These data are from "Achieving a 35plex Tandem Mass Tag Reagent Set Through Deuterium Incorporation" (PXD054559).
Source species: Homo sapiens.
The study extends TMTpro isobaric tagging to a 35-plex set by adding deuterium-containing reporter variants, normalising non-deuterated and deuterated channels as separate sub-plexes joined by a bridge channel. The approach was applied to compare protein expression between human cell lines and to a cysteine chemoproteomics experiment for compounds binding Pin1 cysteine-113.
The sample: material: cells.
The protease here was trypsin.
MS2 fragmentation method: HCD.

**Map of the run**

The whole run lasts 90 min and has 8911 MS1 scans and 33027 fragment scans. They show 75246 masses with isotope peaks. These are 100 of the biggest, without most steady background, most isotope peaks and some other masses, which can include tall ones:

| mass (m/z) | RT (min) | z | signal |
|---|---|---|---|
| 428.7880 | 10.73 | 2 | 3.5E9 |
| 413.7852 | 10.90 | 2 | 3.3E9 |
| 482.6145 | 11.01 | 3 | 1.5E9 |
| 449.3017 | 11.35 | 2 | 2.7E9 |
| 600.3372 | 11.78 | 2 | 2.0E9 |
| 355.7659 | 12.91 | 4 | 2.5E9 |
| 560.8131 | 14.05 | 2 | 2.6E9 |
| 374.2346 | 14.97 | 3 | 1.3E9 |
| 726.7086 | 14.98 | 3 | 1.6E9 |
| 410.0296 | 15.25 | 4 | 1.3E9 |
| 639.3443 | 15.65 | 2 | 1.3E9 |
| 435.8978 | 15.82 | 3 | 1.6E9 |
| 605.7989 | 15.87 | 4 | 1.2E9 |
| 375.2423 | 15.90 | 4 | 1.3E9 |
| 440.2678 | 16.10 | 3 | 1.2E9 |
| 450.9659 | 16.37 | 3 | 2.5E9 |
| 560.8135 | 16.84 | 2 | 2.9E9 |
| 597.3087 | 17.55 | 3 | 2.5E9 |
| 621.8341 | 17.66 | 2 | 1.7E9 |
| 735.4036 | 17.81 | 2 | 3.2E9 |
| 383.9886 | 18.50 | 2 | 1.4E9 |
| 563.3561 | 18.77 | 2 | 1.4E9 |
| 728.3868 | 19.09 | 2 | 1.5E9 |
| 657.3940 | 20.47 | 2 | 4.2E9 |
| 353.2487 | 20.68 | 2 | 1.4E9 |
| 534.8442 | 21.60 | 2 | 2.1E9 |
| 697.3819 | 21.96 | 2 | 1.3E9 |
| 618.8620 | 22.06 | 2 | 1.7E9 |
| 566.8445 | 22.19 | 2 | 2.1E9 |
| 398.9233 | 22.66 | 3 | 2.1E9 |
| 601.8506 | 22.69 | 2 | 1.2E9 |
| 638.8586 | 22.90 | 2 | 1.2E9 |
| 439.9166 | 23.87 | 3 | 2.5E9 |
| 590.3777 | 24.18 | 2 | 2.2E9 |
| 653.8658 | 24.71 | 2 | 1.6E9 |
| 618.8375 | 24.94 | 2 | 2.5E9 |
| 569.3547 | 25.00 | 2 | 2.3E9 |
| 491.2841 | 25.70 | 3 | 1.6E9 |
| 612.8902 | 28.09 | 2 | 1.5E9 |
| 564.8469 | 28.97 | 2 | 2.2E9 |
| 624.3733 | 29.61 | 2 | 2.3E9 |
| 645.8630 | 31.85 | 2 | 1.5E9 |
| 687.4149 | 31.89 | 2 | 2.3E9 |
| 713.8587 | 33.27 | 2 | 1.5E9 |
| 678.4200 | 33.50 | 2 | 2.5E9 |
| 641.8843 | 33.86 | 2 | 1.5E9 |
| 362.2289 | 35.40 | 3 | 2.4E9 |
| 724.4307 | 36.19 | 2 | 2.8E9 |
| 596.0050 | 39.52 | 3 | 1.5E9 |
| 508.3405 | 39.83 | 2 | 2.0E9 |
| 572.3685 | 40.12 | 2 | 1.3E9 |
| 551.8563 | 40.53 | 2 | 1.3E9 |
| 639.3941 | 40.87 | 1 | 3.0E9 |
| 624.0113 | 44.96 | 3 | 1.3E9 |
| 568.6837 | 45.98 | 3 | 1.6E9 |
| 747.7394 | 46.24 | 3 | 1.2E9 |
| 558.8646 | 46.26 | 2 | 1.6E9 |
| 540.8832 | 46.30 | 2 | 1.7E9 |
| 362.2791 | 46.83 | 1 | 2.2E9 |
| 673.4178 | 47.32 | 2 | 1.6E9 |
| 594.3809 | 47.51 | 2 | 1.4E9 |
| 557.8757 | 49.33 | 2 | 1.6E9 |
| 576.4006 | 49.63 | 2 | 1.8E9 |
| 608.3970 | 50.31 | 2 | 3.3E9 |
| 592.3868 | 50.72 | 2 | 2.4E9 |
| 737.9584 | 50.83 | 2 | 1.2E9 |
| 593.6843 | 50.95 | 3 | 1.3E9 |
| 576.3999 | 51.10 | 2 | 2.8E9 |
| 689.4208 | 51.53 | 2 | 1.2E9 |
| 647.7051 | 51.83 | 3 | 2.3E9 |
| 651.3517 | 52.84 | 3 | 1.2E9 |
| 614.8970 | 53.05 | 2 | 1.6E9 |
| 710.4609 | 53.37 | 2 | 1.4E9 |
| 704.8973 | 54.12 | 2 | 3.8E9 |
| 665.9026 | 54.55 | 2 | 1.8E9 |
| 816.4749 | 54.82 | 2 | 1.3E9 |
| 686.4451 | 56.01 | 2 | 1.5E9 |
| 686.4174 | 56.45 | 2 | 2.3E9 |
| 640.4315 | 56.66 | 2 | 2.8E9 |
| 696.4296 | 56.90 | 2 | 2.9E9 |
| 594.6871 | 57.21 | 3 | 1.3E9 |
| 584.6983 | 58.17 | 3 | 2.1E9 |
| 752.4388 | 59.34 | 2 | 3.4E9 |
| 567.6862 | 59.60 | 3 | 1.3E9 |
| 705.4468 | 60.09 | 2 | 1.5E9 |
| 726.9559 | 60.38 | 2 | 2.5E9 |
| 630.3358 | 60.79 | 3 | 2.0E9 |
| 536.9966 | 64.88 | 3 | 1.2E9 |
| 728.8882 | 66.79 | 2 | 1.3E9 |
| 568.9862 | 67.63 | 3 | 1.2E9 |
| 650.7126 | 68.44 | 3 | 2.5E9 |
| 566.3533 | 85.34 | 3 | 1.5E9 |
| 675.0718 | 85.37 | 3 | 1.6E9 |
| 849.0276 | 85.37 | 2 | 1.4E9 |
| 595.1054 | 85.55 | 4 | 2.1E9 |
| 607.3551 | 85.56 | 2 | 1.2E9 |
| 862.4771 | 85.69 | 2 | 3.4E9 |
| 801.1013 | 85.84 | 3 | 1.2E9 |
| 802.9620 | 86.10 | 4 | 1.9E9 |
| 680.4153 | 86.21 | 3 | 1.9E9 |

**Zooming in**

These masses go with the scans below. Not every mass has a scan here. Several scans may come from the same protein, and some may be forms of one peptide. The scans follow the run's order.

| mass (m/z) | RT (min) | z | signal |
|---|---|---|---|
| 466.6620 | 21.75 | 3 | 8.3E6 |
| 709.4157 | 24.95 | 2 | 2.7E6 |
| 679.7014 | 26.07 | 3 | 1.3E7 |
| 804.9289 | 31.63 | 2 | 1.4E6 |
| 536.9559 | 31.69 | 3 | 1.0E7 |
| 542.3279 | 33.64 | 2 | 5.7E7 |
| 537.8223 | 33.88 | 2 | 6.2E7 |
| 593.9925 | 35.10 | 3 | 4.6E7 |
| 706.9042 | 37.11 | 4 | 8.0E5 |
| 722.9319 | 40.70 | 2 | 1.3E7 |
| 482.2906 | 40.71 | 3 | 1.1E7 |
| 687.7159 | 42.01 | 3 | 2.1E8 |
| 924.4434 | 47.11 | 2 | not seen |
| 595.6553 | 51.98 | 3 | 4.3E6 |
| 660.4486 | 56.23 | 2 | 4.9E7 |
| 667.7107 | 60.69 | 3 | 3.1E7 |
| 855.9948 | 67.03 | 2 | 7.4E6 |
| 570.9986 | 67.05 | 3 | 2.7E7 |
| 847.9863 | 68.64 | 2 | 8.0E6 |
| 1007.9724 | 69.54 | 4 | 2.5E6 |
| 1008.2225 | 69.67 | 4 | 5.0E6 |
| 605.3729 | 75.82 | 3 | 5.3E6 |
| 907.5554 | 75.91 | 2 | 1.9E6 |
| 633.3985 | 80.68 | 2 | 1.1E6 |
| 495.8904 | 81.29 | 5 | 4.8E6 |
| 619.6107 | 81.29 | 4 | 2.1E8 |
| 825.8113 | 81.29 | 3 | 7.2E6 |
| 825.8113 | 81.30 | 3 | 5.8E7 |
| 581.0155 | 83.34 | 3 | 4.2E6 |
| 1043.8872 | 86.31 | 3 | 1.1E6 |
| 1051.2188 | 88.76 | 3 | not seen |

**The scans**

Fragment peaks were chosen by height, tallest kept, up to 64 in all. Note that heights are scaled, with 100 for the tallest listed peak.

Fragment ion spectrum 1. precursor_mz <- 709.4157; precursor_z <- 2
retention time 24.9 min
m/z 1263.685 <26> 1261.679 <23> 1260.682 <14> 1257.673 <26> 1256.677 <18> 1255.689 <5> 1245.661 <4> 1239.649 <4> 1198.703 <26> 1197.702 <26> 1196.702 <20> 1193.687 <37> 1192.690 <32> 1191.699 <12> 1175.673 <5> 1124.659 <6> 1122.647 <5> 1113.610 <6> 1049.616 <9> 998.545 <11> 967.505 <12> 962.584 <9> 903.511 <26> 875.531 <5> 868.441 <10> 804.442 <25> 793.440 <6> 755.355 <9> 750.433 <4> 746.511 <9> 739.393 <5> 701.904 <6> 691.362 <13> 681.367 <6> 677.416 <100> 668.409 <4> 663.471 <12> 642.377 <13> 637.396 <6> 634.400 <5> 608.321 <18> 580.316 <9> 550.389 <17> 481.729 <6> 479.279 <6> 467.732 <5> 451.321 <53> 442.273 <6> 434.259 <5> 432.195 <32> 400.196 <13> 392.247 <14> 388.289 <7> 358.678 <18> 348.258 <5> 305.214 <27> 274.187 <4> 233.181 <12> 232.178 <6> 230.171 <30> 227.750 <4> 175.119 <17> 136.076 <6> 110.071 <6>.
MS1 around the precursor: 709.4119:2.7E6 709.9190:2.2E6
Best candidate: [TMTpro]-SSEM[Oxidation]LVK[TMTpro] [99%]
From: Kinesin light chain 2 (KLC2, Q9H0B6)
Labelled peaks: y1 = 451.321, y2 = 550.389, y3 = 663.471, b1 = 392.247, b2 = 479.279, b3 = 608.321, b4 = 755.355, b5 = 868.441, b6 = 967.505, y4-CH4SO = 746.511, y6-CH4SO = 962.584, b4-CH4SO = 691.362, b5-CH4SO = 804.442, b6-CH4SO = 903.511, p-CH4SO(2+) = 677.416, whole tag = 305.214

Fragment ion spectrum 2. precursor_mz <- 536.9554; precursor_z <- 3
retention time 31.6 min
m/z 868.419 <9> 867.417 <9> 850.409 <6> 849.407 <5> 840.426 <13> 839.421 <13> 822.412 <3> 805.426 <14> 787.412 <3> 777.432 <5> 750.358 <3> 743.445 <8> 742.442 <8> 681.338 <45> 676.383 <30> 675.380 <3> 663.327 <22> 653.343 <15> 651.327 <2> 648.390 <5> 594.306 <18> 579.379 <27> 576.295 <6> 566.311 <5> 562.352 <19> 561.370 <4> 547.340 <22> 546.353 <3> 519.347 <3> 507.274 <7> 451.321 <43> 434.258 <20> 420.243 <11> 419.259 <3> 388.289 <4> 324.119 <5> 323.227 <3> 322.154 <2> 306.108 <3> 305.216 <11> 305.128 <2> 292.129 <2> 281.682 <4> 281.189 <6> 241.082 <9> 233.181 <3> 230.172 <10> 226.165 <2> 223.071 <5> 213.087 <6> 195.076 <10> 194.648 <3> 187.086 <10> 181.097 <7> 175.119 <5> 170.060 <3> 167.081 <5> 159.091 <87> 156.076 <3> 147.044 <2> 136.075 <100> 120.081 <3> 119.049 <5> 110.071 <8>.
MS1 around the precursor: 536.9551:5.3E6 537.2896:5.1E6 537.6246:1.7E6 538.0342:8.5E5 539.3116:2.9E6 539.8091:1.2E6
Best candidate: [TMTpro]-DSSSWYQK[TMTpro] [99%]
From: Inositol polyphosphate 5-phosphatase OCRL (OCRL, Q01968)
Labelled peaks: y1 = 451.321, y1(2+) = 226.165, y2 = 579.379, y3 = 742.442, b1 = 420.243, b2 = 507.274, b3 = 594.306, b4 = 681.338, b5 = 867.417, y2-H2O = 561.370, y2-NH3 = 562.352, y2-NH3(2+) = 281.682, b3-H2O = 576.295, b4-H2O = 663.327, b5-H2O = 849.407, a3 = 566.311, a4 = 653.343, a5 = 839.421, int(YQ) = 292.129, imm Y = 136.075, imm W = 159.091, whole tag = 305.216, a5 iso1 = 840.426, b5 iso1 = 868.419

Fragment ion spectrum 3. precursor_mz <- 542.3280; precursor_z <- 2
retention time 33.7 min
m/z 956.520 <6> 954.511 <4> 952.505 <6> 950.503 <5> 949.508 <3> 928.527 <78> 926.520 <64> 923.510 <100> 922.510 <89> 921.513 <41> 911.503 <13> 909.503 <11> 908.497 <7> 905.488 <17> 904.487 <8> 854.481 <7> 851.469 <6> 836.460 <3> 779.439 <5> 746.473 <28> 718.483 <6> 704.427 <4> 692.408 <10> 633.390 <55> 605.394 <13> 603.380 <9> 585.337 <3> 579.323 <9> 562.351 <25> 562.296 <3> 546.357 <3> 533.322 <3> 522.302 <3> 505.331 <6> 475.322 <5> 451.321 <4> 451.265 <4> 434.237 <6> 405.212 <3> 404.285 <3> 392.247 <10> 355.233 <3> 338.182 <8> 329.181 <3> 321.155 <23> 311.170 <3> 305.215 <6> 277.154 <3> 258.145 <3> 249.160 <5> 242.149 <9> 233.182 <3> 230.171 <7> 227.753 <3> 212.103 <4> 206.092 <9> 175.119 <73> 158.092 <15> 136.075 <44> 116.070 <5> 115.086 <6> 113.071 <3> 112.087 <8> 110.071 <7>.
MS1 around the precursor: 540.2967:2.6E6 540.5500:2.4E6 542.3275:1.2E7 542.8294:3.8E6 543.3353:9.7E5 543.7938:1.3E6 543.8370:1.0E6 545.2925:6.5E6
Best candidate: [TMTpro]-SLGALYR [99%]
From: Kinesin light chain 2 (KLC2, Q9H0B6)
Labelled peaks: y1 = 175.119, y2 = 338.182, y3 = 451.265, y4 = 522.302, y5 = 579.323, y6 = 692.408, b1 = 392.247, b2 = 505.331, b3 = 562.351, b4 = 633.390, b5 = 746.473, y1-NH3 = 158.092, y2-NH3 = 321.155, y3-NH3 = 434.237, y5-NH3 = 562.296, a4 = 605.394, p-H2O(2+) = 533.322, int(LGA) = 242.149, int(LGAL) = 355.233, int(GALY) = 405.212, imm R-NH3 = 112.087, imm Y = 136.075, whole tag = 305.215

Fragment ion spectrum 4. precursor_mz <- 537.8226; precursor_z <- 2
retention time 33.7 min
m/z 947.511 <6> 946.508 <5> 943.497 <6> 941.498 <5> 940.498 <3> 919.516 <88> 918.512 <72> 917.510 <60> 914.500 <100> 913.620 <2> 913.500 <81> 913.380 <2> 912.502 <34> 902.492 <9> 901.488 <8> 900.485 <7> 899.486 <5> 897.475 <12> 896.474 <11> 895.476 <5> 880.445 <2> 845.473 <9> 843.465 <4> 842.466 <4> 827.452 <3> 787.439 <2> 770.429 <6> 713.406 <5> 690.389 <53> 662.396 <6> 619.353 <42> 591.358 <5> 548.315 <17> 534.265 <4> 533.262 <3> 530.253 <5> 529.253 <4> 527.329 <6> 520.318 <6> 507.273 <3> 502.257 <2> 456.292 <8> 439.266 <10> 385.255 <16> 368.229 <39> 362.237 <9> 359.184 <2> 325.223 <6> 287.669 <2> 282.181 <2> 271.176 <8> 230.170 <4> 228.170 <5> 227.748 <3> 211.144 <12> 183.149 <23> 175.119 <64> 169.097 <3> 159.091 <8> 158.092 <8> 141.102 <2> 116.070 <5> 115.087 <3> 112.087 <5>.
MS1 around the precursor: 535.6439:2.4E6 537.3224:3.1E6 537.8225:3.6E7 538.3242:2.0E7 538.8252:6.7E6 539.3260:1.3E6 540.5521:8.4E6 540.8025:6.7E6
Best candidate: [TMTpro]-GWAAPIR [99%]
From: Haloacid dehalogenase-like hydrolase domain-containing 5 (HDHD5, Q9BXW7)
Labelled peaks: y1 = 175.119, y3 = 385.255, y4 = 456.292, y5 = 527.329, y6 = 713.406, b1 = 362.237, b2 = 548.315, b3 = 619.353, b4 = 690.389, b5 = 787.439, y1-NH3 = 158.092, y2-NH3 = 271.176, y3-NH3 = 368.229, y4-NH3 = 439.266, a2 = 520.318, a3 = 591.358, a4 = 662.396, int(API) = 282.181, imm R-NH3 = 112.087, imm W = 159.091

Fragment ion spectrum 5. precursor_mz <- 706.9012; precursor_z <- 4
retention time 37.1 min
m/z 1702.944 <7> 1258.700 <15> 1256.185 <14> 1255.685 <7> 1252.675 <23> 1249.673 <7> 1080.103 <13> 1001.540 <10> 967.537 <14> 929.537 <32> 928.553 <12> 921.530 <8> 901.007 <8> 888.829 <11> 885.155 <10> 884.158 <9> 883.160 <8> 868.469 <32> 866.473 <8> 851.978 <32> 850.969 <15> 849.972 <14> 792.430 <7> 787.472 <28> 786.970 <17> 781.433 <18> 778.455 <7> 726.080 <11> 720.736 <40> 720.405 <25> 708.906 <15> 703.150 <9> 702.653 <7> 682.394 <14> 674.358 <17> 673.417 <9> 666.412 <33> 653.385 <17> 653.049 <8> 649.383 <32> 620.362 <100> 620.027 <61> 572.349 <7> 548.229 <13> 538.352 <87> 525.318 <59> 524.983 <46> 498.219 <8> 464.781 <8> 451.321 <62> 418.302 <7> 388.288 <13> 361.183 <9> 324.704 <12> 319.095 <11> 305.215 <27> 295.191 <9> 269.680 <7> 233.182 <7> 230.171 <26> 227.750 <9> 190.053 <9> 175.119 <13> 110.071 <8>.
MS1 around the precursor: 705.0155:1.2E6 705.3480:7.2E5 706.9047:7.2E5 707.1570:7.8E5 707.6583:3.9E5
Best candidate: [TMTpro]-QRPLEK[TMTpro]PDGLDVSDQSK[TMTpro] [90%]
From: Zinc finger CCHC domain-containing protein 24 (ZCCHC24, Q8N2G6)
Labelled peaks: y1 = 451.321, y2 = 538.352, y2(2+) = 269.680, y3 = 666.412, y4 = 781.433, y5 = 868.469, y6 = 967.537, y9 = 1252.675, b2(2+) = 295.191, b5 = 928.553, b5(2+) = 464.781, b8(2+) = 786.970, b8(3+) = 524.983, b11(2+) = 929.537, b11(3+) = 620.027, b12(3+) = 653.049, b14(2+) = 1080.103, b14(3+) = 720.405, y3-NH3 = 649.383, y3-H2O(2+) = 324.704, b2-NH3 = 572.349, b8-NH3(2+) = 778.455, p-NH3(4+) = 702.653, int(PDGLD) = 498.219, whole tag = 305.215, b8(3+) iso1 = 525.318, b11(3+) iso1 = 620.362, b12(3+) iso1 = 653.385, b14(3+) iso1 = 720.736, b8(2+) iso1 = 787.472

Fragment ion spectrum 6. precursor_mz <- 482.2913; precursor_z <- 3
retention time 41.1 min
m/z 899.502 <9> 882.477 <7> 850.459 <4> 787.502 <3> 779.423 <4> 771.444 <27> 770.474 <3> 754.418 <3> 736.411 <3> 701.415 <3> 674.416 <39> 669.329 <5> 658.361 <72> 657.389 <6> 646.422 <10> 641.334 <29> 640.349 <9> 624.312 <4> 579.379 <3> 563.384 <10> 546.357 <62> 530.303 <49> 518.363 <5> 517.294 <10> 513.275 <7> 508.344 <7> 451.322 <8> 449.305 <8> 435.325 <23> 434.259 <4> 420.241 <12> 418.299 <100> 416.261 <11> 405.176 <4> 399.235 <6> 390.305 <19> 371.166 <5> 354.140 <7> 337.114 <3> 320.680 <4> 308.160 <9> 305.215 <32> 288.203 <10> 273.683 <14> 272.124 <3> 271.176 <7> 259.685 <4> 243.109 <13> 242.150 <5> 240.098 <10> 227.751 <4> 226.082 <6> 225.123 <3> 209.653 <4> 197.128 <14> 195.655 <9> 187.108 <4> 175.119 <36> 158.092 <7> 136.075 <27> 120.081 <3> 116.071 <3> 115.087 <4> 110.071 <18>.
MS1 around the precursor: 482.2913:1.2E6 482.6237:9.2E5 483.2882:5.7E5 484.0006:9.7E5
Best candidate: [TMTpro]-LQQLQNQIR [99%]
From: Palladin (PALLD, Q8WX93)
Labelled peaks: y1 = 175.119, y2 = 288.203, y3 = 416.261, y4 = 530.303, y5 = 658.361, y6 = 771.444, y7 = 899.502, b1 = 418.299, b2 = 546.357, b3 = 674.416, b4 = 787.502, y1-NH3 = 158.092, y2-NH3 = 271.176, y3-NH3 = 399.235, y4-NH3 = 513.275, y5-NH3 = 641.334, y6-NH3 = 754.418, y7-NH3 = 882.477, b3-NH3 = 657.389, b4-NH3 = 770.474, a1 = 390.305, a2 = 518.363, a3 = 646.422, int(QL) = 242.150, int(QN) = 243.109, int(QNQ) = 371.166, whole tag = 305.215

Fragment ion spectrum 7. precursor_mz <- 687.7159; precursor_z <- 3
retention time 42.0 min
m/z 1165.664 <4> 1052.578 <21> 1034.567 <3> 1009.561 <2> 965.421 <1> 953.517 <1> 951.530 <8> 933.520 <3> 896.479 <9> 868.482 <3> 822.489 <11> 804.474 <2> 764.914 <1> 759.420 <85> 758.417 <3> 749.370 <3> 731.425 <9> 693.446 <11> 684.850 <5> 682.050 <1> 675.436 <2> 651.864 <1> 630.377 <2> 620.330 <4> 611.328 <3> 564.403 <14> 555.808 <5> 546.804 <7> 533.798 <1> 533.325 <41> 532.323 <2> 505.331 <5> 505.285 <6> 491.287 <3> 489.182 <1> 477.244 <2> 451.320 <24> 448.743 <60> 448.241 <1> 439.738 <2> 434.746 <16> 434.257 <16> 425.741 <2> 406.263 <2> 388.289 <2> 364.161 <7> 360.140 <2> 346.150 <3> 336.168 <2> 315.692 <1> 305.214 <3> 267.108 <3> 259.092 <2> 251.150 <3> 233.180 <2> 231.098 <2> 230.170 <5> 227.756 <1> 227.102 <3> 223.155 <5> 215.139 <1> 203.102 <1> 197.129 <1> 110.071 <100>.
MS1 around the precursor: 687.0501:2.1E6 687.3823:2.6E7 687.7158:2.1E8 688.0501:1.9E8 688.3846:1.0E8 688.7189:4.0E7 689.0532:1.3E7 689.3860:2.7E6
Best candidate: [TMTpro]-EVPEHITEEELK[TMTpro] [99%]
From: tRNA methyltransferase 10 homolog C (TRMT10C, Q7L0Y3)
Labelled peaks: y1 = 451.320, y2 = 564.403, y3 = 693.446, y4 = 822.489, y5 = 951.530, y6 = 1052.578, y7 = 1165.664, y8(2+) = 651.864, y10(2+) = 764.914, b1 = 434.257, b2 = 533.325, b3 = 630.377, b4 = 759.420, b5 = 896.479, b5(2+) = 448.743, b6 = 1009.561, b6(2+) = 505.285, b7(2+) = 555.808, b8(2+) = 620.330, b9(2+) = 684.850, b10(2+) = 749.370, y3-H2O = 675.436, y4-H2O = 804.474, y5-H2O = 933.520, y6-H2O = 1034.567, b5-H2O(2+) = 439.738, b7-H2O(2+) = 546.804, b8-H2O(2+) = 611.328, a1 = 406.263, a2 = 505.331, a4 = 731.425, a5 = 868.482, int(VP) = 197.129, int(TE-CO) = 203.102, int(IT) = 215.139, int(HI-CO) = 223.155, int(PE) = 227.102, int(TE) = 231.098, int(HI) = 251.150, int(EE) = 259.092, int(EH) = 267.108, int(PEH-H2O) = 346.150, int(TEE) = 360.140, int(PEH) = 364.161, int(PEHI) = 477.244, int(TEEE) = 489.182, imm H = 110.071, whole tag = 305.214

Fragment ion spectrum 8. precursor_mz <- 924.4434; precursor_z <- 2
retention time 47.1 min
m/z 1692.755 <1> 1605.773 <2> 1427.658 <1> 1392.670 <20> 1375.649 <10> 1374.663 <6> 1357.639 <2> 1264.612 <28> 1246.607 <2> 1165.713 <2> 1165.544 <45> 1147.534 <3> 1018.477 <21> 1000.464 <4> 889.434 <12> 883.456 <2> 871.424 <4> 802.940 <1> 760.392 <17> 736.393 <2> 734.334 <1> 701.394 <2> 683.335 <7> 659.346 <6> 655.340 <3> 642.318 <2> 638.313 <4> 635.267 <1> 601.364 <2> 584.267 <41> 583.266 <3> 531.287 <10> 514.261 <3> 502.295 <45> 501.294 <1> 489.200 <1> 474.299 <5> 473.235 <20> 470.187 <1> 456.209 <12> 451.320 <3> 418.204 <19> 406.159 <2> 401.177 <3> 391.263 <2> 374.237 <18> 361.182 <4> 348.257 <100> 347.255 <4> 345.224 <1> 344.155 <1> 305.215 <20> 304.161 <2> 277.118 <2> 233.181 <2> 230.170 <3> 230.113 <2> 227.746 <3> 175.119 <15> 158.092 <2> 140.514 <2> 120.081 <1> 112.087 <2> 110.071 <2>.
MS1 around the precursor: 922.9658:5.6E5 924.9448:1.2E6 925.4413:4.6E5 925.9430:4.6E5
Best candidate: [TMTpro]-C[Trioxidation]QVFEETQIGGER [90%]
From: T-complex protein 1 subunit eta (CCT7, Q99832)
Labelled peaks: y1 = 175.119, y2 = 304.161, y3 = 361.182, y4 = 418.204, y5 = 531.287, y6 = 659.346, y7 = 760.392, y8 = 889.434, y9 = 1018.477, y10 = 1165.544, y11 = 1264.612, y12 = 1392.670, b1 = 456.209, b2 = 584.267, b3 = 683.335, y1-NH3 = 158.092, y3-NH3 = 344.155, y4-NH3 = 401.177, y5-NH3 = 514.261, y6-NH3 = 642.318, y8-H2O = 871.424, y9-H2O = 1000.464, y10-H2O = 1147.534, y11-H2O = 1246.607, y12-H2O = 1374.663, y12-NH3 = 1375.649, a3 = 655.340, int(TQ) = 230.113, int(FE) = 277.118, int(FEE) = 406.159, imm R-NH3 = 112.087, imm F = 120.081, whole tag = 305.215

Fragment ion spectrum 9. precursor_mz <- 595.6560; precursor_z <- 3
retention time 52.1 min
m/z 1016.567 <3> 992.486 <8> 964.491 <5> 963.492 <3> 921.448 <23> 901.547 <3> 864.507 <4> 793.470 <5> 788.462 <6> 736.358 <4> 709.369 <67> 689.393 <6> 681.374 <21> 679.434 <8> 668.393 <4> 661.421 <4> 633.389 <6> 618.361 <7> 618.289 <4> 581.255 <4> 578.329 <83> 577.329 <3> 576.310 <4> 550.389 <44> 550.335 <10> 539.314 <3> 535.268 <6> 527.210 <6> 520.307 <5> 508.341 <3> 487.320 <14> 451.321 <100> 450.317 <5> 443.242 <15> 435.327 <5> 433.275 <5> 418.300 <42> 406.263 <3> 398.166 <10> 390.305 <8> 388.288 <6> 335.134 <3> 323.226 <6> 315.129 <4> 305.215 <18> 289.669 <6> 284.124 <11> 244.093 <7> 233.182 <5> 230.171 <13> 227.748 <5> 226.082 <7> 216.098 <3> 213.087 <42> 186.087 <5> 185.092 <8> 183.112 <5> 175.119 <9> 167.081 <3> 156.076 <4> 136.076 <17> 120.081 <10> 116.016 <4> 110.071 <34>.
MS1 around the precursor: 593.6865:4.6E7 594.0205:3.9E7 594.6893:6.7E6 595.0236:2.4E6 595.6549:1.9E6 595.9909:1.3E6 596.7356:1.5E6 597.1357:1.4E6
Best candidate: [TMTpro]-LC[Carbamidomethyl]MPDANEVK[TMTpro] [99%]
From: Inositol polyphosphate 5-phosphatase OCRL (OCRL, Q01968)
Labelled peaks: y1 = 451.321, y2 = 550.389, y3 = 679.434, y4 = 793.470, y5 = 864.507, b1 = 418.300, b2 = 578.329, b3 = 709.369, b5 = 921.448, b6 = 992.486, y3-H2O = 661.421, a1 = 390.305, a2 = 550.335, a3 = 681.374, a6 = 964.491, int(PD-CO) = 185.092, int(AN) = 186.087, int(PD) = 213.087, int(NE-CO) = 216.098, int(NE-H2O) = 226.082, int(NE) = 244.093, int(PDA) = 284.124, int(ANE) = 315.129, int(PDAN) = 398.166, int(PDANE) = 527.210, whole tag = 305.215

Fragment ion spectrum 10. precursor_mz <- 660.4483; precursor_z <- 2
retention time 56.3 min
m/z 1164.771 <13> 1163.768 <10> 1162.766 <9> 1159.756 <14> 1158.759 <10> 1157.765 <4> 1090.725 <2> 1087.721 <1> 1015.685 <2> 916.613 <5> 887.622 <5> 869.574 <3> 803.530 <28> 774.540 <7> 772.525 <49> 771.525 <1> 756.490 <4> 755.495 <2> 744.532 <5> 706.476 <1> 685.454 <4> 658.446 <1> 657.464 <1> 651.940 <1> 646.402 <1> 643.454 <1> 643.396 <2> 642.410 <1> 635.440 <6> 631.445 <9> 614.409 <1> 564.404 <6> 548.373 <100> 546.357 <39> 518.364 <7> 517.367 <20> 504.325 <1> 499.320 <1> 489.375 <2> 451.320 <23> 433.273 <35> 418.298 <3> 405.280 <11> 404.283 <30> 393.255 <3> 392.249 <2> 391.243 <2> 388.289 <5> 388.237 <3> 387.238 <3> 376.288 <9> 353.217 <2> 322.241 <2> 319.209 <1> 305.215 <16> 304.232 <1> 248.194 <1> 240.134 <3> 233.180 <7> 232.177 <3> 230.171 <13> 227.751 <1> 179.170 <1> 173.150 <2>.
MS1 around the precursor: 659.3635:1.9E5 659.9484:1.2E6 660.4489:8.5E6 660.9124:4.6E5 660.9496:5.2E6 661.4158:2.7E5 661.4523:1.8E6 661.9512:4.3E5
Best candidate: [TMTpro]-VIPAALK[TMTpro] [99%]
From: Haloacid dehalogenase-like hydrolase domain-containing 5 (HDHD5, Q9BXW7)
Labelled peaks: y1 = 451.320, y2 = 564.404, y3 = 635.440, y4 = 706.476, y5 = 803.530, y6 = 916.613, b1 = 404.283, b2 = 517.367, b4 = 685.454, b5 = 756.490, b6 = 869.574, a1 = 376.288, a2 = 489.375, a4 = 657.464, p-NH3(2+) = 651.940, int(PAA) = 240.134, int(IPAA) = 353.217, whole tag = 305.215

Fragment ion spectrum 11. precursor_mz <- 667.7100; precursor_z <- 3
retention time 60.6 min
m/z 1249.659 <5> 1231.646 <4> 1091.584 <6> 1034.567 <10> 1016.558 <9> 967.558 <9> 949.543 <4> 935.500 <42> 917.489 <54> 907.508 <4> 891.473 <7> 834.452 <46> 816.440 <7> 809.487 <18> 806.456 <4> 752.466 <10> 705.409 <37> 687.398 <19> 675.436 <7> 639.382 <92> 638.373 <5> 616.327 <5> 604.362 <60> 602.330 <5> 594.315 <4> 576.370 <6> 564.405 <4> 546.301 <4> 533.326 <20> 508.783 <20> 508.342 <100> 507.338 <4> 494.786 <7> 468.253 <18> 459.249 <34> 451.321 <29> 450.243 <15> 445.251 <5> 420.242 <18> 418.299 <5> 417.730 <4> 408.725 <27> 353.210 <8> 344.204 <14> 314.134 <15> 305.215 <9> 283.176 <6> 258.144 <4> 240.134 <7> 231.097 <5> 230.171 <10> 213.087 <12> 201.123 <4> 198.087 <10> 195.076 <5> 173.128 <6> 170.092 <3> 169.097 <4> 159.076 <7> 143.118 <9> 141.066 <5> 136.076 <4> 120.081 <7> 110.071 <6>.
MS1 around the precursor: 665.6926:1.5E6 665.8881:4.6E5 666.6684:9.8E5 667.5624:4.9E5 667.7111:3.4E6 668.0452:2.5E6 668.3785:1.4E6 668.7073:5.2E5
Best candidate: [TMTpro]-DIATETVGTGIMGK[TMTpro] [99%]
From: Inositol polyphosphate 5-phosphatase OCRL (OCRL, Q01968)
Labelled peaks: y1 = 451.321, y2 = 508.342, y3 = 639.382, y4 = 752.466, y5 = 809.487, y7 = 967.558, b1 = 420.242, b2 = 533.326, b3 = 604.362, b4 = 705.409, b5 = 834.452, b6 = 935.500, b7 = 1034.567, b8 = 1091.584, b10 = 1249.659, y7-H2O = 949.543, b4-H2O = 687.398, b5-H2O = 816.440, b6-H2O = 917.489, b7-H2O = 1016.558, b10-H2O = 1231.646, a3 = 576.370, a5 = 806.456, a6 = 907.508, int(GT-H2O) = 141.066, int(GT) = 159.076, int(TV-CO) = 173.128, int(TV) = 201.123, int(TE-H2O) = 213.087, int(TE) = 231.097, int(TVG-H2O) = 240.134, int(TVG) = 258.144, whole tag = 305.215

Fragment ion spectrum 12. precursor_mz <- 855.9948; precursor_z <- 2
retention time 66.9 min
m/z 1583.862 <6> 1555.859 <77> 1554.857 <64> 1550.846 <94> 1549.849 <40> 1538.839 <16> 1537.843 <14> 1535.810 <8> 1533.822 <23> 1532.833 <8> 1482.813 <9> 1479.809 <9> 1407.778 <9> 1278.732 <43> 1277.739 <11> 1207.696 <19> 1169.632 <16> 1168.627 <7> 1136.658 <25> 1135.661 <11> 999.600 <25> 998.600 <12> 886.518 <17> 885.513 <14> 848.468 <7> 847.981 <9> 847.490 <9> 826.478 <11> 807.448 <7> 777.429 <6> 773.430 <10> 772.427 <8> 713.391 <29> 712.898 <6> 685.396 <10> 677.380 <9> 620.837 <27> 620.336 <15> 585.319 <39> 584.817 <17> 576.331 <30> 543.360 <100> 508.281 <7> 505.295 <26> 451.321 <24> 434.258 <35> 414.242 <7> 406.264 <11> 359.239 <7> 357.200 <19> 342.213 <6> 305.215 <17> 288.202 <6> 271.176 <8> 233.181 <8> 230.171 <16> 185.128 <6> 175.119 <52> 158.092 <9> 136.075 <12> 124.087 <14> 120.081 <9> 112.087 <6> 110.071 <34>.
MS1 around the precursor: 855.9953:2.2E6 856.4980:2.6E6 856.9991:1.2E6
Best candidate: [TMTpro]-EAAHLLNDALAIR [99%]
From: Kinesin light chain 2 (KLC2, Q9H0B6)
Labelled peaks: y1 = 175.119, y2 = 288.202, y3 = 359.239, y5 = 543.360, y7 = 772.427, y8 = 885.513, y9 = 998.600, y10 = 1135.661, y12 = 1277.739, b1 = 434.258, b2 = 505.295, b3 = 576.331, b4 = 713.391, b5 = 826.478, b8 = 1168.627, b8(2+) = 584.817, b9(2+) = 620.336, y1-NH3 = 158.092, y2-NH3 = 271.176, y3-NH3 = 342.213, a1 = 406.264, a4 = 685.396, p-NH3(2+) = 847.490, imm H = 110.071, imm R-NH3 = 112.087, whole tag = 305.215

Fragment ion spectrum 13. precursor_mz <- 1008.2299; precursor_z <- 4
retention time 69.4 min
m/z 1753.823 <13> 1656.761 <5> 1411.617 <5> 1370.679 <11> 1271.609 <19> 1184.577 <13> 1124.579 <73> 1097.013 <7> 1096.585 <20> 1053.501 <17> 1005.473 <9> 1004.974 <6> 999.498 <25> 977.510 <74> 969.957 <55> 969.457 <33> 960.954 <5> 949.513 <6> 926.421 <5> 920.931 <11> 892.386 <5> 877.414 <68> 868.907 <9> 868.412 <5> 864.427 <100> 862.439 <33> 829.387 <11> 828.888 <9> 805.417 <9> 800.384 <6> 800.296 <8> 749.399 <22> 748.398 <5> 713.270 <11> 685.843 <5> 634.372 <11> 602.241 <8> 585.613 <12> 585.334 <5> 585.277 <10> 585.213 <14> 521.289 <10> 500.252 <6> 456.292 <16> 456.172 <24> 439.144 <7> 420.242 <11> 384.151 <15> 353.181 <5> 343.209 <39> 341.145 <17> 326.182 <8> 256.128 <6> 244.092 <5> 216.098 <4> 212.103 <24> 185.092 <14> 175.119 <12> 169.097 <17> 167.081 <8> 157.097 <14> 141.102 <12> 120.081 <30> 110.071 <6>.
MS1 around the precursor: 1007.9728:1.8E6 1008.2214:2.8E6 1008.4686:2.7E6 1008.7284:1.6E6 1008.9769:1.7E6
Best candidate: [TMTpro]-DTLDDLFPNEDEQSPAPSPGGGDVSGQHGGYEIPAR selected as M+1 [95%]
From: Kinesin light chain 2 (KLC2, Q9H0B6)
Labelled peaks: y1 = 175.119, y3 = 343.209, y4 = 456.292, y5 = 585.334, y6 = 748.398, y7 = 805.417, y8 = 862.439, y9 = 999.498, y9(2+) = 500.252, y11 = 1184.577, y12 = 1271.609, y13 = 1370.679, y13(2+) = 685.843, y16(2+) = 800.384, y17 = 1656.761, y17(2+) = 828.888, y18 = 1753.823, y18(2+) = 877.414, y18(3+) = 585.277, y19(2+) = 920.931, y20(2+) = 969.457, y21(2+) = 1004.974, y22(2+) = 1053.501, y23(2+) = 1097.013, b1 = 420.242, b2 = 521.289, b3 = 634.372, b4 = 749.399, b5 = 864.427, b6 = 977.510, b7 = 1124.579, y3-NH3 = 326.182, y18-H2O(2+) = 868.412, y18-NH3(2+) = 868.907, a6 = 949.513, a7 = 1096.585, int(PA-CO) = 141.102, int(SP-CO) = 157.097, int(SP-H2O) = 167.081, int(PA) = 169.097, int(SP) = 185.092, int(PN) = 212.103, int(QS) = 216.098, int(NE) = 244.092, int(SPA) = 256.128, int(PNE) = 341.145, int(SPAP) = 353.181, int(PGGGD) = 384.151, int(PNED) = 456.172, int(PNEDE) = 585.213, int(PNEDEQ) = 713.270, imm H = 110.071, imm F = 120.081, y18(3+) iso1 = 585.613, y17(2+) iso1 = 829.387, y20(2+) iso1 = 969.957, y21(2+) iso1 = 1005.473

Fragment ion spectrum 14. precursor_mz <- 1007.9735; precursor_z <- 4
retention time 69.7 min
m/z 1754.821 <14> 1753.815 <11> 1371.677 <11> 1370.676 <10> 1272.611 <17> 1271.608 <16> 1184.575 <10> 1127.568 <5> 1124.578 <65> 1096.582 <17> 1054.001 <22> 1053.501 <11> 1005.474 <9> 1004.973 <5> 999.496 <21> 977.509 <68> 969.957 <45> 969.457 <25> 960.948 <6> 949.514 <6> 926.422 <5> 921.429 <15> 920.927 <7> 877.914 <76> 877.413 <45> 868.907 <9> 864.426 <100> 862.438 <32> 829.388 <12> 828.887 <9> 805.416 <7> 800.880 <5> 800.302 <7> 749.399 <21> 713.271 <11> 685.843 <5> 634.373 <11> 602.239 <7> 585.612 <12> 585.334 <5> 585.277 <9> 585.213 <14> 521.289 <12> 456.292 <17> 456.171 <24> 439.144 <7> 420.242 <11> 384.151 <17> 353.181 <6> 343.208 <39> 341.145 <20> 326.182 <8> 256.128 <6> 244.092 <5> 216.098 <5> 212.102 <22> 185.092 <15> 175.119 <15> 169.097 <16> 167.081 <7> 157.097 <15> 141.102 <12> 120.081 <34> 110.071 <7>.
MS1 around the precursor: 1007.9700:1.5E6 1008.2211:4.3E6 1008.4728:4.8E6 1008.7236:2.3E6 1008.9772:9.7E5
Best candidate: [TMTpro]-DTLDDLFPNEDEQSPAPSPGGGDVSGQHGGYEIPAR [99%]
From: Kinesin light chain 2 (KLC2, Q9H0B6)
Labelled peaks: y1 = 175.119, y3 = 343.208, y4 = 456.292, y5 = 585.334, y7 = 805.416, y8 = 862.438, y9 = 999.496, y10 = 1127.568, y11 = 1184.575, y12 = 1271.608, y13 = 1370.676, y13(2+) = 685.843, y17(2+) = 828.887, y18 = 1753.815, y18(2+) = 877.413, y18(3+) = 585.277, y19(2+) = 920.927, y20(2+) = 969.457, y21(2+) = 1004.973, y22(2+) = 1053.501, b1 = 420.242, b2 = 521.289, b3 = 634.373, b4 = 749.399, b5 = 864.426, b6 = 977.509, b7 = 1124.578, y3-NH3 = 326.182, y18-NH3(2+) = 868.907, y20-NH3(2+) = 960.948, a6 = 949.514, a7 = 1096.582, int(PA-CO) = 141.102, int(SP-CO) = 157.097, int(SP-H2O) = 167.081, int(PA) = 169.097, int(SP) = 185.092, int(PN) = 212.102, int(QS) = 216.098, int(NE) = 244.092, int(SPA) = 256.128, int(PNE) = 341.145, int(SPAP) = 353.181, int(PGGGD) = 384.151, int(PNED) = 456.171, int(PNEDE) = 585.213, int(PNEDEQ) = 713.271, imm H = 110.071, imm F = 120.081, y18(3+) iso1 = 585.612, y17(2+) iso1 = 829.388, y18(2+) iso1 = 877.914, y19(2+) iso1 = 921.429, y20(2+) iso1 = 969.957, y21(2+) iso1 = 1005.474, y22(2+) iso1 = 1054.001, y12 iso1 = 1272.611, y13 iso1 = 1371.677, y18 iso1 = 1754.821

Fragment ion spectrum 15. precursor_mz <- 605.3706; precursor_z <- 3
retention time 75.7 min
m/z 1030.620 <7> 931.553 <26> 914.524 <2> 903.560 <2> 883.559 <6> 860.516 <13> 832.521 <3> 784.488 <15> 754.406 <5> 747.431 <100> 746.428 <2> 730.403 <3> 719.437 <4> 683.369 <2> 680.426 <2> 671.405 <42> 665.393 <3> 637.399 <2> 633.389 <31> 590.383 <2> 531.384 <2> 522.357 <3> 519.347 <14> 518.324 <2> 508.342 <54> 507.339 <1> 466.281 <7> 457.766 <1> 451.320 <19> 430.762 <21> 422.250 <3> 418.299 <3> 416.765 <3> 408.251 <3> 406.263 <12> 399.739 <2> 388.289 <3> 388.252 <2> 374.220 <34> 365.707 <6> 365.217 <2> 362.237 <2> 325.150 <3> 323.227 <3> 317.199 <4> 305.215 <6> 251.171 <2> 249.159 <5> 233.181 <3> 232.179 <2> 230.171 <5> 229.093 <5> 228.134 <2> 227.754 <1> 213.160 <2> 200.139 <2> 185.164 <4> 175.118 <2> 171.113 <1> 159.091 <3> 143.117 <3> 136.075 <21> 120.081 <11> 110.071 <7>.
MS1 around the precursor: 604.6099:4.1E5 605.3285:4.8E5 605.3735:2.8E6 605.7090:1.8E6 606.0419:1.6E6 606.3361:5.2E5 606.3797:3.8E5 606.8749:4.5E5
Best candidate: [TMTpro]-TLNNLAVLYGK[TMTpro] [99%]
From: Kinesin light chain 2 (KLC2, Q9H0B6) (or a close relative)
Labelled peaks: y1 = 451.320, y2 = 508.342, y3 = 671.405, y4 = 784.488, y5 = 883.559, b1 = 406.263, b2 = 519.347, b3 = 633.389, b4 = 747.431, b5 = 860.516, b6 = 931.553, b7 = 1030.620, b4-NH3 = 730.403, b6-NH3 = 914.524, a4 = 719.437, a5 = 832.521, a6 = 903.560, int(AV-CO) = 143.117, int(AV) = 171.113, int(VL-CO) = 185.164, int(LN-CO) = 200.139, int(VL) = 213.160, int(LN) = 228.134, int(NN) = 229.093, imm Y = 136.075, whole tag = 305.215

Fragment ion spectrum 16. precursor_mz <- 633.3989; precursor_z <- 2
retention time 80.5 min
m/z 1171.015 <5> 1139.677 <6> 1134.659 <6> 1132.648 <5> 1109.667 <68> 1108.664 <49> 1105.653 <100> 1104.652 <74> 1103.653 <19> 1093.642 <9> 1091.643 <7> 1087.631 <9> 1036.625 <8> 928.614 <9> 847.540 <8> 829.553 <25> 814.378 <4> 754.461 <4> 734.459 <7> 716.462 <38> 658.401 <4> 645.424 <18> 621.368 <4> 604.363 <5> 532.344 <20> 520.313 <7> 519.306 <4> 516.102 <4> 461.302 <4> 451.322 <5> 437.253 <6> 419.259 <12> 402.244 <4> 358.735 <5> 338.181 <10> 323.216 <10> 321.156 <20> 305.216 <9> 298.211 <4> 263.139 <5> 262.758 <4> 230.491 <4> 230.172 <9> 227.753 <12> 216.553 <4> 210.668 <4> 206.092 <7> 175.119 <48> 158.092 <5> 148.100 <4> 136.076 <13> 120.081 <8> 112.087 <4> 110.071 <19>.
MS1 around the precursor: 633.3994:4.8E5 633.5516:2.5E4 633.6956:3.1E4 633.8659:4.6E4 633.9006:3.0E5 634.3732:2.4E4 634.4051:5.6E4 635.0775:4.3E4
Best candidate: [TMTpro]-NILALVYR [99%]
From: Kinesin light chain 2 (KLC2, Q9H0B6) (or a close relative)
Labelled peaks: y1 = 175.119, y2 = 338.181, y3 = 437.253, y5 = 621.368, y6 = 734.459, y7 = 847.540, b1 = 419.259, b2 = 532.344, b3 = 645.424, b4 = 716.462, b5 = 829.553, b6 = 928.614, y1-NH3 = 158.092, y2-NH3 = 321.156, int(ILA) = 298.211, imm R-NH3 = 112.087, imm Y = 136.076, whole tag = 305.216

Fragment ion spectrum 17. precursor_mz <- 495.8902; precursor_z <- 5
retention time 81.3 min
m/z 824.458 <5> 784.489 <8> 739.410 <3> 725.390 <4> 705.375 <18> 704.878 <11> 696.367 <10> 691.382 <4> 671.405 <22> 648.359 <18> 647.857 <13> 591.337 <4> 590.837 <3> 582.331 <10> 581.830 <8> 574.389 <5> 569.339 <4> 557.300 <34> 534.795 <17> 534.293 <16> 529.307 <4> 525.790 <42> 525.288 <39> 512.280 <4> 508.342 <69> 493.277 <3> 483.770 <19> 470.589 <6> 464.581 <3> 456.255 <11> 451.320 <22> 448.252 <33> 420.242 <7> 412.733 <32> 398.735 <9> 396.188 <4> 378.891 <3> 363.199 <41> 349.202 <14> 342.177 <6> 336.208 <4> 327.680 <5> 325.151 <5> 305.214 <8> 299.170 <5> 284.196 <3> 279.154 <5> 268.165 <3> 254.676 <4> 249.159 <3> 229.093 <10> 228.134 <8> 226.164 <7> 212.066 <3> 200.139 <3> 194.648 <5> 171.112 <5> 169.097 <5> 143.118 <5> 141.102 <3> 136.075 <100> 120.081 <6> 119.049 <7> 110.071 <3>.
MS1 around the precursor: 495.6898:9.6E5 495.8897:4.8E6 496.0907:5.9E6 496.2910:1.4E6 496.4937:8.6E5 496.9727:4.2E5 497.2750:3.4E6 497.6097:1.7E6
Compared with scan 15, this peptide measures about 661.32 Da heavier. Recurring here: that scan's y1, y2, y3 and y4.
Best candidate: [TMTpro]-DHPAVAATLNNLAVLYGK[TMTpro] [99%]
From: Kinesin light chain 2 (KLC2, Q9H0B6) (or a close relative)
Labelled peaks: y1 = 451.320, y1(2+) = 226.164, y2 = 508.342, y2(2+) = 254.676, y3 = 671.405, y3(2+) = 336.208, y4 = 784.489, b1 = 420.242, b2 = 557.300, b2(2+) = 279.154, b3(2+) = 327.680, b4 = 725.390, b4(2+) = 363.199, b5 = 824.458, b5(2+) = 412.733, b6(2+) = 448.252, b7(2+) = 483.770, b8(2+) = 534.293, b9(2+) = 590.837, b10(2+) = 647.857, b11(2+) = 704.878, b8-H2O(2+) = 525.288, b9-H2O(2+) = 581.830, b11-NH3(2+) = 696.367, a2 = 529.307, int(PA-CO) = 141.102, int(AV-CO) = 143.118, int(PA) = 169.097, int(AV) = 171.112, int(LN-CO) = 200.139, int(LN) = 228.134, int(NN) = 229.093, int(PAV) = 268.165, int(LAV) = 284.196, int(NLA) = 299.170, int(LNN) = 342.177, imm H = 110.071, imm Y = 136.075, whole tag = 305.214, b8-H2O(2+) iso1 = 525.790, b8(2+) iso1 = 534.795, b9-H2O(2+) iso1 = 582.331, b9(2+) iso1 = 591.337, b10(2+) iso1 = 648.359, b11(2+) iso1 = 705.375

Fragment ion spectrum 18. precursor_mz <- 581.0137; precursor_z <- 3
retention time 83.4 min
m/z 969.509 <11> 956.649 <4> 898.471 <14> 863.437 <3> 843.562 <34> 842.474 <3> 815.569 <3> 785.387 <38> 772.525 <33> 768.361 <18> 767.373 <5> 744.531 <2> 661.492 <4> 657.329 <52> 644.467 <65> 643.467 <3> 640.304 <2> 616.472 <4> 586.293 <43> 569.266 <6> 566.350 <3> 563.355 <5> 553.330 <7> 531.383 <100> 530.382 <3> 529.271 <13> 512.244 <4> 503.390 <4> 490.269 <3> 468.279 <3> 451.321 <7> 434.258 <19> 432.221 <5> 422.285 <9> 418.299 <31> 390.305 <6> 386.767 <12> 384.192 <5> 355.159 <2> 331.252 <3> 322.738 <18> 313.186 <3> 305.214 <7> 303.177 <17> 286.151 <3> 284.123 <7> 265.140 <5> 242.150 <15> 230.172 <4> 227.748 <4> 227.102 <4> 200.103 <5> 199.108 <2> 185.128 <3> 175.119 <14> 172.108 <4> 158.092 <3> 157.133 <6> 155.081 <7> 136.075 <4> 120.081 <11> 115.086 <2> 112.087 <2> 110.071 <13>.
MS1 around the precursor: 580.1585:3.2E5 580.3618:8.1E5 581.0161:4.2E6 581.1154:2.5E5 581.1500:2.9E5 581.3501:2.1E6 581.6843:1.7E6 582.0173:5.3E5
Best candidate: [TMTpro]-LLLQALQAGPEGAR [99%]
From: Fanconi anemia group E protein (FANCE, Q9HB96)
Labelled peaks: y1 = 175.119, y3 = 303.177, y4 = 432.221, y5 = 529.271, y5(2+) = 265.140, y6 = 586.293, y7 = 657.329, y8 = 785.387, y9 = 898.471, y10 = 969.509, b1 = 418.299, b2 = 531.383, b3 = 644.467, b4 = 772.525, b5 = 843.562, b6 = 956.649, y1-NH3 = 158.092, y3-NH3 = 286.151, y5-NH3 = 512.244, y6-NH3 = 569.266, y7-NH3 = 640.304, y8-H2O = 767.373, y8-NH3 = 768.361, y8-H2O(2+) = 384.192, a1 = 390.305, a2 = 503.390, a3 = 616.472, a4 = 744.531, a5 = 815.569, int(GP) = 155.081, int(AL-CO) = 157.133, int(QA-CO) = 172.108, int(AL) = 185.128, int(PE-CO) = 199.108, int(QA) = 200.103, int(PE) = 227.102, int(LQ) = 242.150, int(GPE) = 284.123, int(LQA) = 313.186, int(AGPE) = 355.159, imm R-NH3 = 112.087, whole tag = 305.214

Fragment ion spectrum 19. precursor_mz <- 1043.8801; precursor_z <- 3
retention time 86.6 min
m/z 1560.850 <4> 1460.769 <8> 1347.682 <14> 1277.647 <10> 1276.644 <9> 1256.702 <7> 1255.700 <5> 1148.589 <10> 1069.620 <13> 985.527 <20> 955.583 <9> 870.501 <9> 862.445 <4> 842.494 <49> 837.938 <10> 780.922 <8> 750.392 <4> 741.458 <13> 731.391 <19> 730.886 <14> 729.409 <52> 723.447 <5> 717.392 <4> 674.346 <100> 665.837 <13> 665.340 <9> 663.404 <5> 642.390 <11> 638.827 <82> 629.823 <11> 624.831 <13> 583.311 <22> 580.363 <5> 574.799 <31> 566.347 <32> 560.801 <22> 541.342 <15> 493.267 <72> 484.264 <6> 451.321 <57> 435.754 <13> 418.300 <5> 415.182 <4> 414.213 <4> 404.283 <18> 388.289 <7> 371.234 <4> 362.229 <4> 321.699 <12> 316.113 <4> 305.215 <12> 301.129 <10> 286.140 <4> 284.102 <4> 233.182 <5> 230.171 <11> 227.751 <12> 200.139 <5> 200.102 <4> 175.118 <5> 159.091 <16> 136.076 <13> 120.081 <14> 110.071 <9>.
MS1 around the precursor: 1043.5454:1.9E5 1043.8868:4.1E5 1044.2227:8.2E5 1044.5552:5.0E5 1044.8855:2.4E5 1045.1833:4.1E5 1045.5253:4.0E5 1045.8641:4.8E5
Best candidate: [TMTpro]-VHTVEDYQAIVDAEWNILYDK[TMTpro] [99%]
From: T-complex protein 1 subunit eta (CCT7, Q99832)
Labelled peaks: y1 = 451.321, y2 = 566.347, y3 = 729.409, y4 = 842.494, y5 = 955.583, y6 = 1069.620, y7 = 1255.700, b1 = 404.283, b2 = 541.342, b3 = 642.390, b3(2+) = 321.699, b4 = 741.458, b4(2+) = 371.234, b5 = 870.501, b5(2+) = 435.754, b6 = 985.527, b6(2+) = 493.267, b7 = 1148.589, b7(2+) = 574.799, b8 = 1276.644, b8(2+) = 638.827, b9 = 1347.682, b9(2+) = 674.346, b10 = 1460.769, b10(2+) = 730.886, b12(2+) = 837.938, b4-H2O = 723.447, b4-H2O(2+) = 362.229, b6-H2O(2+) = 484.264, b8-H2O(2+) = 629.823, b9-H2O(2+) = 665.340, b9-NH3(2+) = 665.837, int(QA) = 200.102, int(VDA) = 286.140, int(WN) = 301.129, int(DAE) = 316.113, int(WNI) = 414.213, int(VDAE) = 415.182, imm H = 110.071, imm Y = 136.076, imm W = 159.091, whole tag = 305.215, b10(2+) iso1 = 731.391, b8 iso1 = 1277.647

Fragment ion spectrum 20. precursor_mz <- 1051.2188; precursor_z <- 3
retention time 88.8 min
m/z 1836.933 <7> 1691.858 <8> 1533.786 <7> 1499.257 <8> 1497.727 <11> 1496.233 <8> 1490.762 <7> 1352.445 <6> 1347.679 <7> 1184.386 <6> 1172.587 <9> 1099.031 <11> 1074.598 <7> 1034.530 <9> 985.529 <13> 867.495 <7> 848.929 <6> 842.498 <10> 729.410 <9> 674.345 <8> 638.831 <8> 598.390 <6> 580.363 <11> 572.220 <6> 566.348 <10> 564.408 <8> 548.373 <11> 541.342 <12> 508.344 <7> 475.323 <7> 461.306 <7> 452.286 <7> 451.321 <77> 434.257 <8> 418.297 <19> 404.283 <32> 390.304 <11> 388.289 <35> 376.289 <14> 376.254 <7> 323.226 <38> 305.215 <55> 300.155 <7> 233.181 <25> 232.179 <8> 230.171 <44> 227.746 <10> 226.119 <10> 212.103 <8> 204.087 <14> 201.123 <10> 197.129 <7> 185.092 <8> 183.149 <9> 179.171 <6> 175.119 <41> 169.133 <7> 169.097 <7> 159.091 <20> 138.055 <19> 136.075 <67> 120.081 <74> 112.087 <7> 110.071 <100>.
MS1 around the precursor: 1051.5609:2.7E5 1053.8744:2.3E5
Relative to scan 19, this peptide measures about 22.02 Da heavier. Shared peaks include scan 19's b6, b8(2+), b9, b9(2+), y1, y2, y3 and y4. Moved by the same mass, divided by the ion's charge: scan 19's b12(2+) to 848.929.
Best candidate: [TMTpro]-VHTVEDYQAIVDAEWNILYDK[TMTpro] plus a sodium ion in place of a proton (+21.982 Da), site not determined [90%]
From: T-complex protein 1 subunit eta (CCT7, Q99832)
Labelled peaks: y1 = 451.321, y2 = 566.348, y3 = 729.410, y4 = 842.498, y11 = 1691.858, b1 = 404.283, b2 = 541.342, b6 = 985.529, b8(2+) = 638.831, b9 = 1347.679, b9(2+) = 674.345, b12(2+) = 848.929, b16(2+) = 1099.031, a1 = 376.289, imm H = 110.071, imm Y = 136.075, imm W = 159.091, whole tag = 305.215

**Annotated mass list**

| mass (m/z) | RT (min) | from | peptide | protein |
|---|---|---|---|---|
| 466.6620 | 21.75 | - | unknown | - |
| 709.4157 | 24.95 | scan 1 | [TMTpro]-SSEM[Oxidation]LVK[TMTpro] | KLC2 |
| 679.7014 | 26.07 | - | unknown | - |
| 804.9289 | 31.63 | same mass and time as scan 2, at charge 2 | [TMTpro]-DSSSWYQK[TMTpro] | OCRL |
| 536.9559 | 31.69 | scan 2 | [TMTpro]-DSSSWYQK[TMTpro] | OCRL |
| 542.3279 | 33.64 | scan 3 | [TMTpro]-SLGALYR | KLC2 |
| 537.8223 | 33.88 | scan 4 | [TMTpro]-GWAAPIR | HDHD5 |
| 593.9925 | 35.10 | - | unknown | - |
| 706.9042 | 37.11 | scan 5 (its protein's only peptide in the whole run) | [TMTpro]-QRPLEK[TMTpro]PDGLDVSDQSK[TMTpro] | ZCCHC24 (rests on one peptide) |
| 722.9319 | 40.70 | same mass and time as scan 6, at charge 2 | [TMTpro]-LQQLQNQIR | PALLD |
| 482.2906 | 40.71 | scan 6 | [TMTpro]-LQQLQNQIR | PALLD |
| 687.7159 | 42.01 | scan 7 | [TMTpro]-EVPEHITEEELK[TMTpro] | TRMT10C |
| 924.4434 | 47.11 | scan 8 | [TMTpro]-C[Trioxidation]QVFEETQIGGER | CCT7 |
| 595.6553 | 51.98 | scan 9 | [TMTpro]-LC[Carbamidomethyl]MPDANEVK[TMTpro] | OCRL |
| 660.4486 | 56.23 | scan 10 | [TMTpro]-VIPAALK[TMTpro] | HDHD5 |
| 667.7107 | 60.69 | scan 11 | [TMTpro]-DIATETVGTGIMGK[TMTpro] | OCRL |
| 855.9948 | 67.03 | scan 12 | [TMTpro]-EAAHLLNDALAIR | KLC2 |
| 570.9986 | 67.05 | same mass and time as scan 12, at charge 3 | [TMTpro]-EAAHLLNDALAIR | KLC2 |
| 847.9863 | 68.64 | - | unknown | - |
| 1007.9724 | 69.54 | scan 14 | [TMTpro]-DTLDDLFPNEDEQSPAPSPGGGDVSGQHGGYEIPAR | KLC2 |
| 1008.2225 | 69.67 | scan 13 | [TMTpro]-DTLDDLFPNEDEQSPAPSPGGGDVSGQHGGYEIPAR selected as M+1 | KLC2 |
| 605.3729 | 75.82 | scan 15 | [TMTpro]-TLNNLAVLYGK[TMTpro] | KLC2 (or a close relative) |
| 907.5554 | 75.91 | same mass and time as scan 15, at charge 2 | [TMTpro]-TLNNLAVLYGK[TMTpro] | KLC2 (or a close relative) |
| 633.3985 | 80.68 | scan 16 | [TMTpro]-NILALVYR | KLC2 (or a close relative) |
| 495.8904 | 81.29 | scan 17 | [TMTpro]-DHPAVAATLNNLAVLYGK[TMTpro] | KLC2 (or a close relative) |
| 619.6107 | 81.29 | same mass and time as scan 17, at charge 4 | [TMTpro]-DHPAVAATLNNLAVLYGK[TMTpro] | KLC2 (or a close relative) |
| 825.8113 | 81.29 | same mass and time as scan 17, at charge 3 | [TMTpro]-DHPAVAATLNNLAVLYGK[TMTpro] | KLC2 (or a close relative) |
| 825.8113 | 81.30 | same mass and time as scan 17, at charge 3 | [TMTpro]-DHPAVAATLNNLAVLYGK[TMTpro] | KLC2 (or a close relative) |
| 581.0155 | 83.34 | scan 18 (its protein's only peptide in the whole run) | [TMTpro]-LLLQALQAGPEGAR | FANCE (rests on one peptide) |
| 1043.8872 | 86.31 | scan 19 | [TMTpro]-VHTVEDYQAIVDAEWNILYDK[TMTpro] | CCT7 |
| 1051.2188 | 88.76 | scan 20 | [TMTpro]-VHTVEDYQAIVDAEWNILYDK[TMTpro], carrying a sodium ion in place of a proton (+21.982 Da) at an undetermined site | CCT7 |

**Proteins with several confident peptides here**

- Scans 1, 3, 12, 13, 14, 15, 16 and 17: 7 peptides of Kinesin light chain 2 (KLC2, Q9H0B6). These scans cover residues 162-197, 244-251, 258-270, 277-294, 454-460 and 556-562 of its 622 residues. 3 of the peptides could also come from a close relative.
- Scans 2, 9 and 11: 3 peptides of Inositol polyphosphate 5-phosphatase OCRL (OCRL, Q01968). These scans cover residues 128-135, 338-351 and 427-436 of its 901 residues.
- Scans 4 and 10: 2 peptides of Haloacid dehalogenase-like hydrolase domain-containing 5 (HDHD5, Q9BXW7). These scans cover residues 63-69 and 300-306 of its 423 residues.
- Scans 8, 19 and 20: 2 peptides of T-complex protein 1 subunit eta (CCT7, Q99832). These scans cover residues 257-277 and 345-357 of its 543 residues.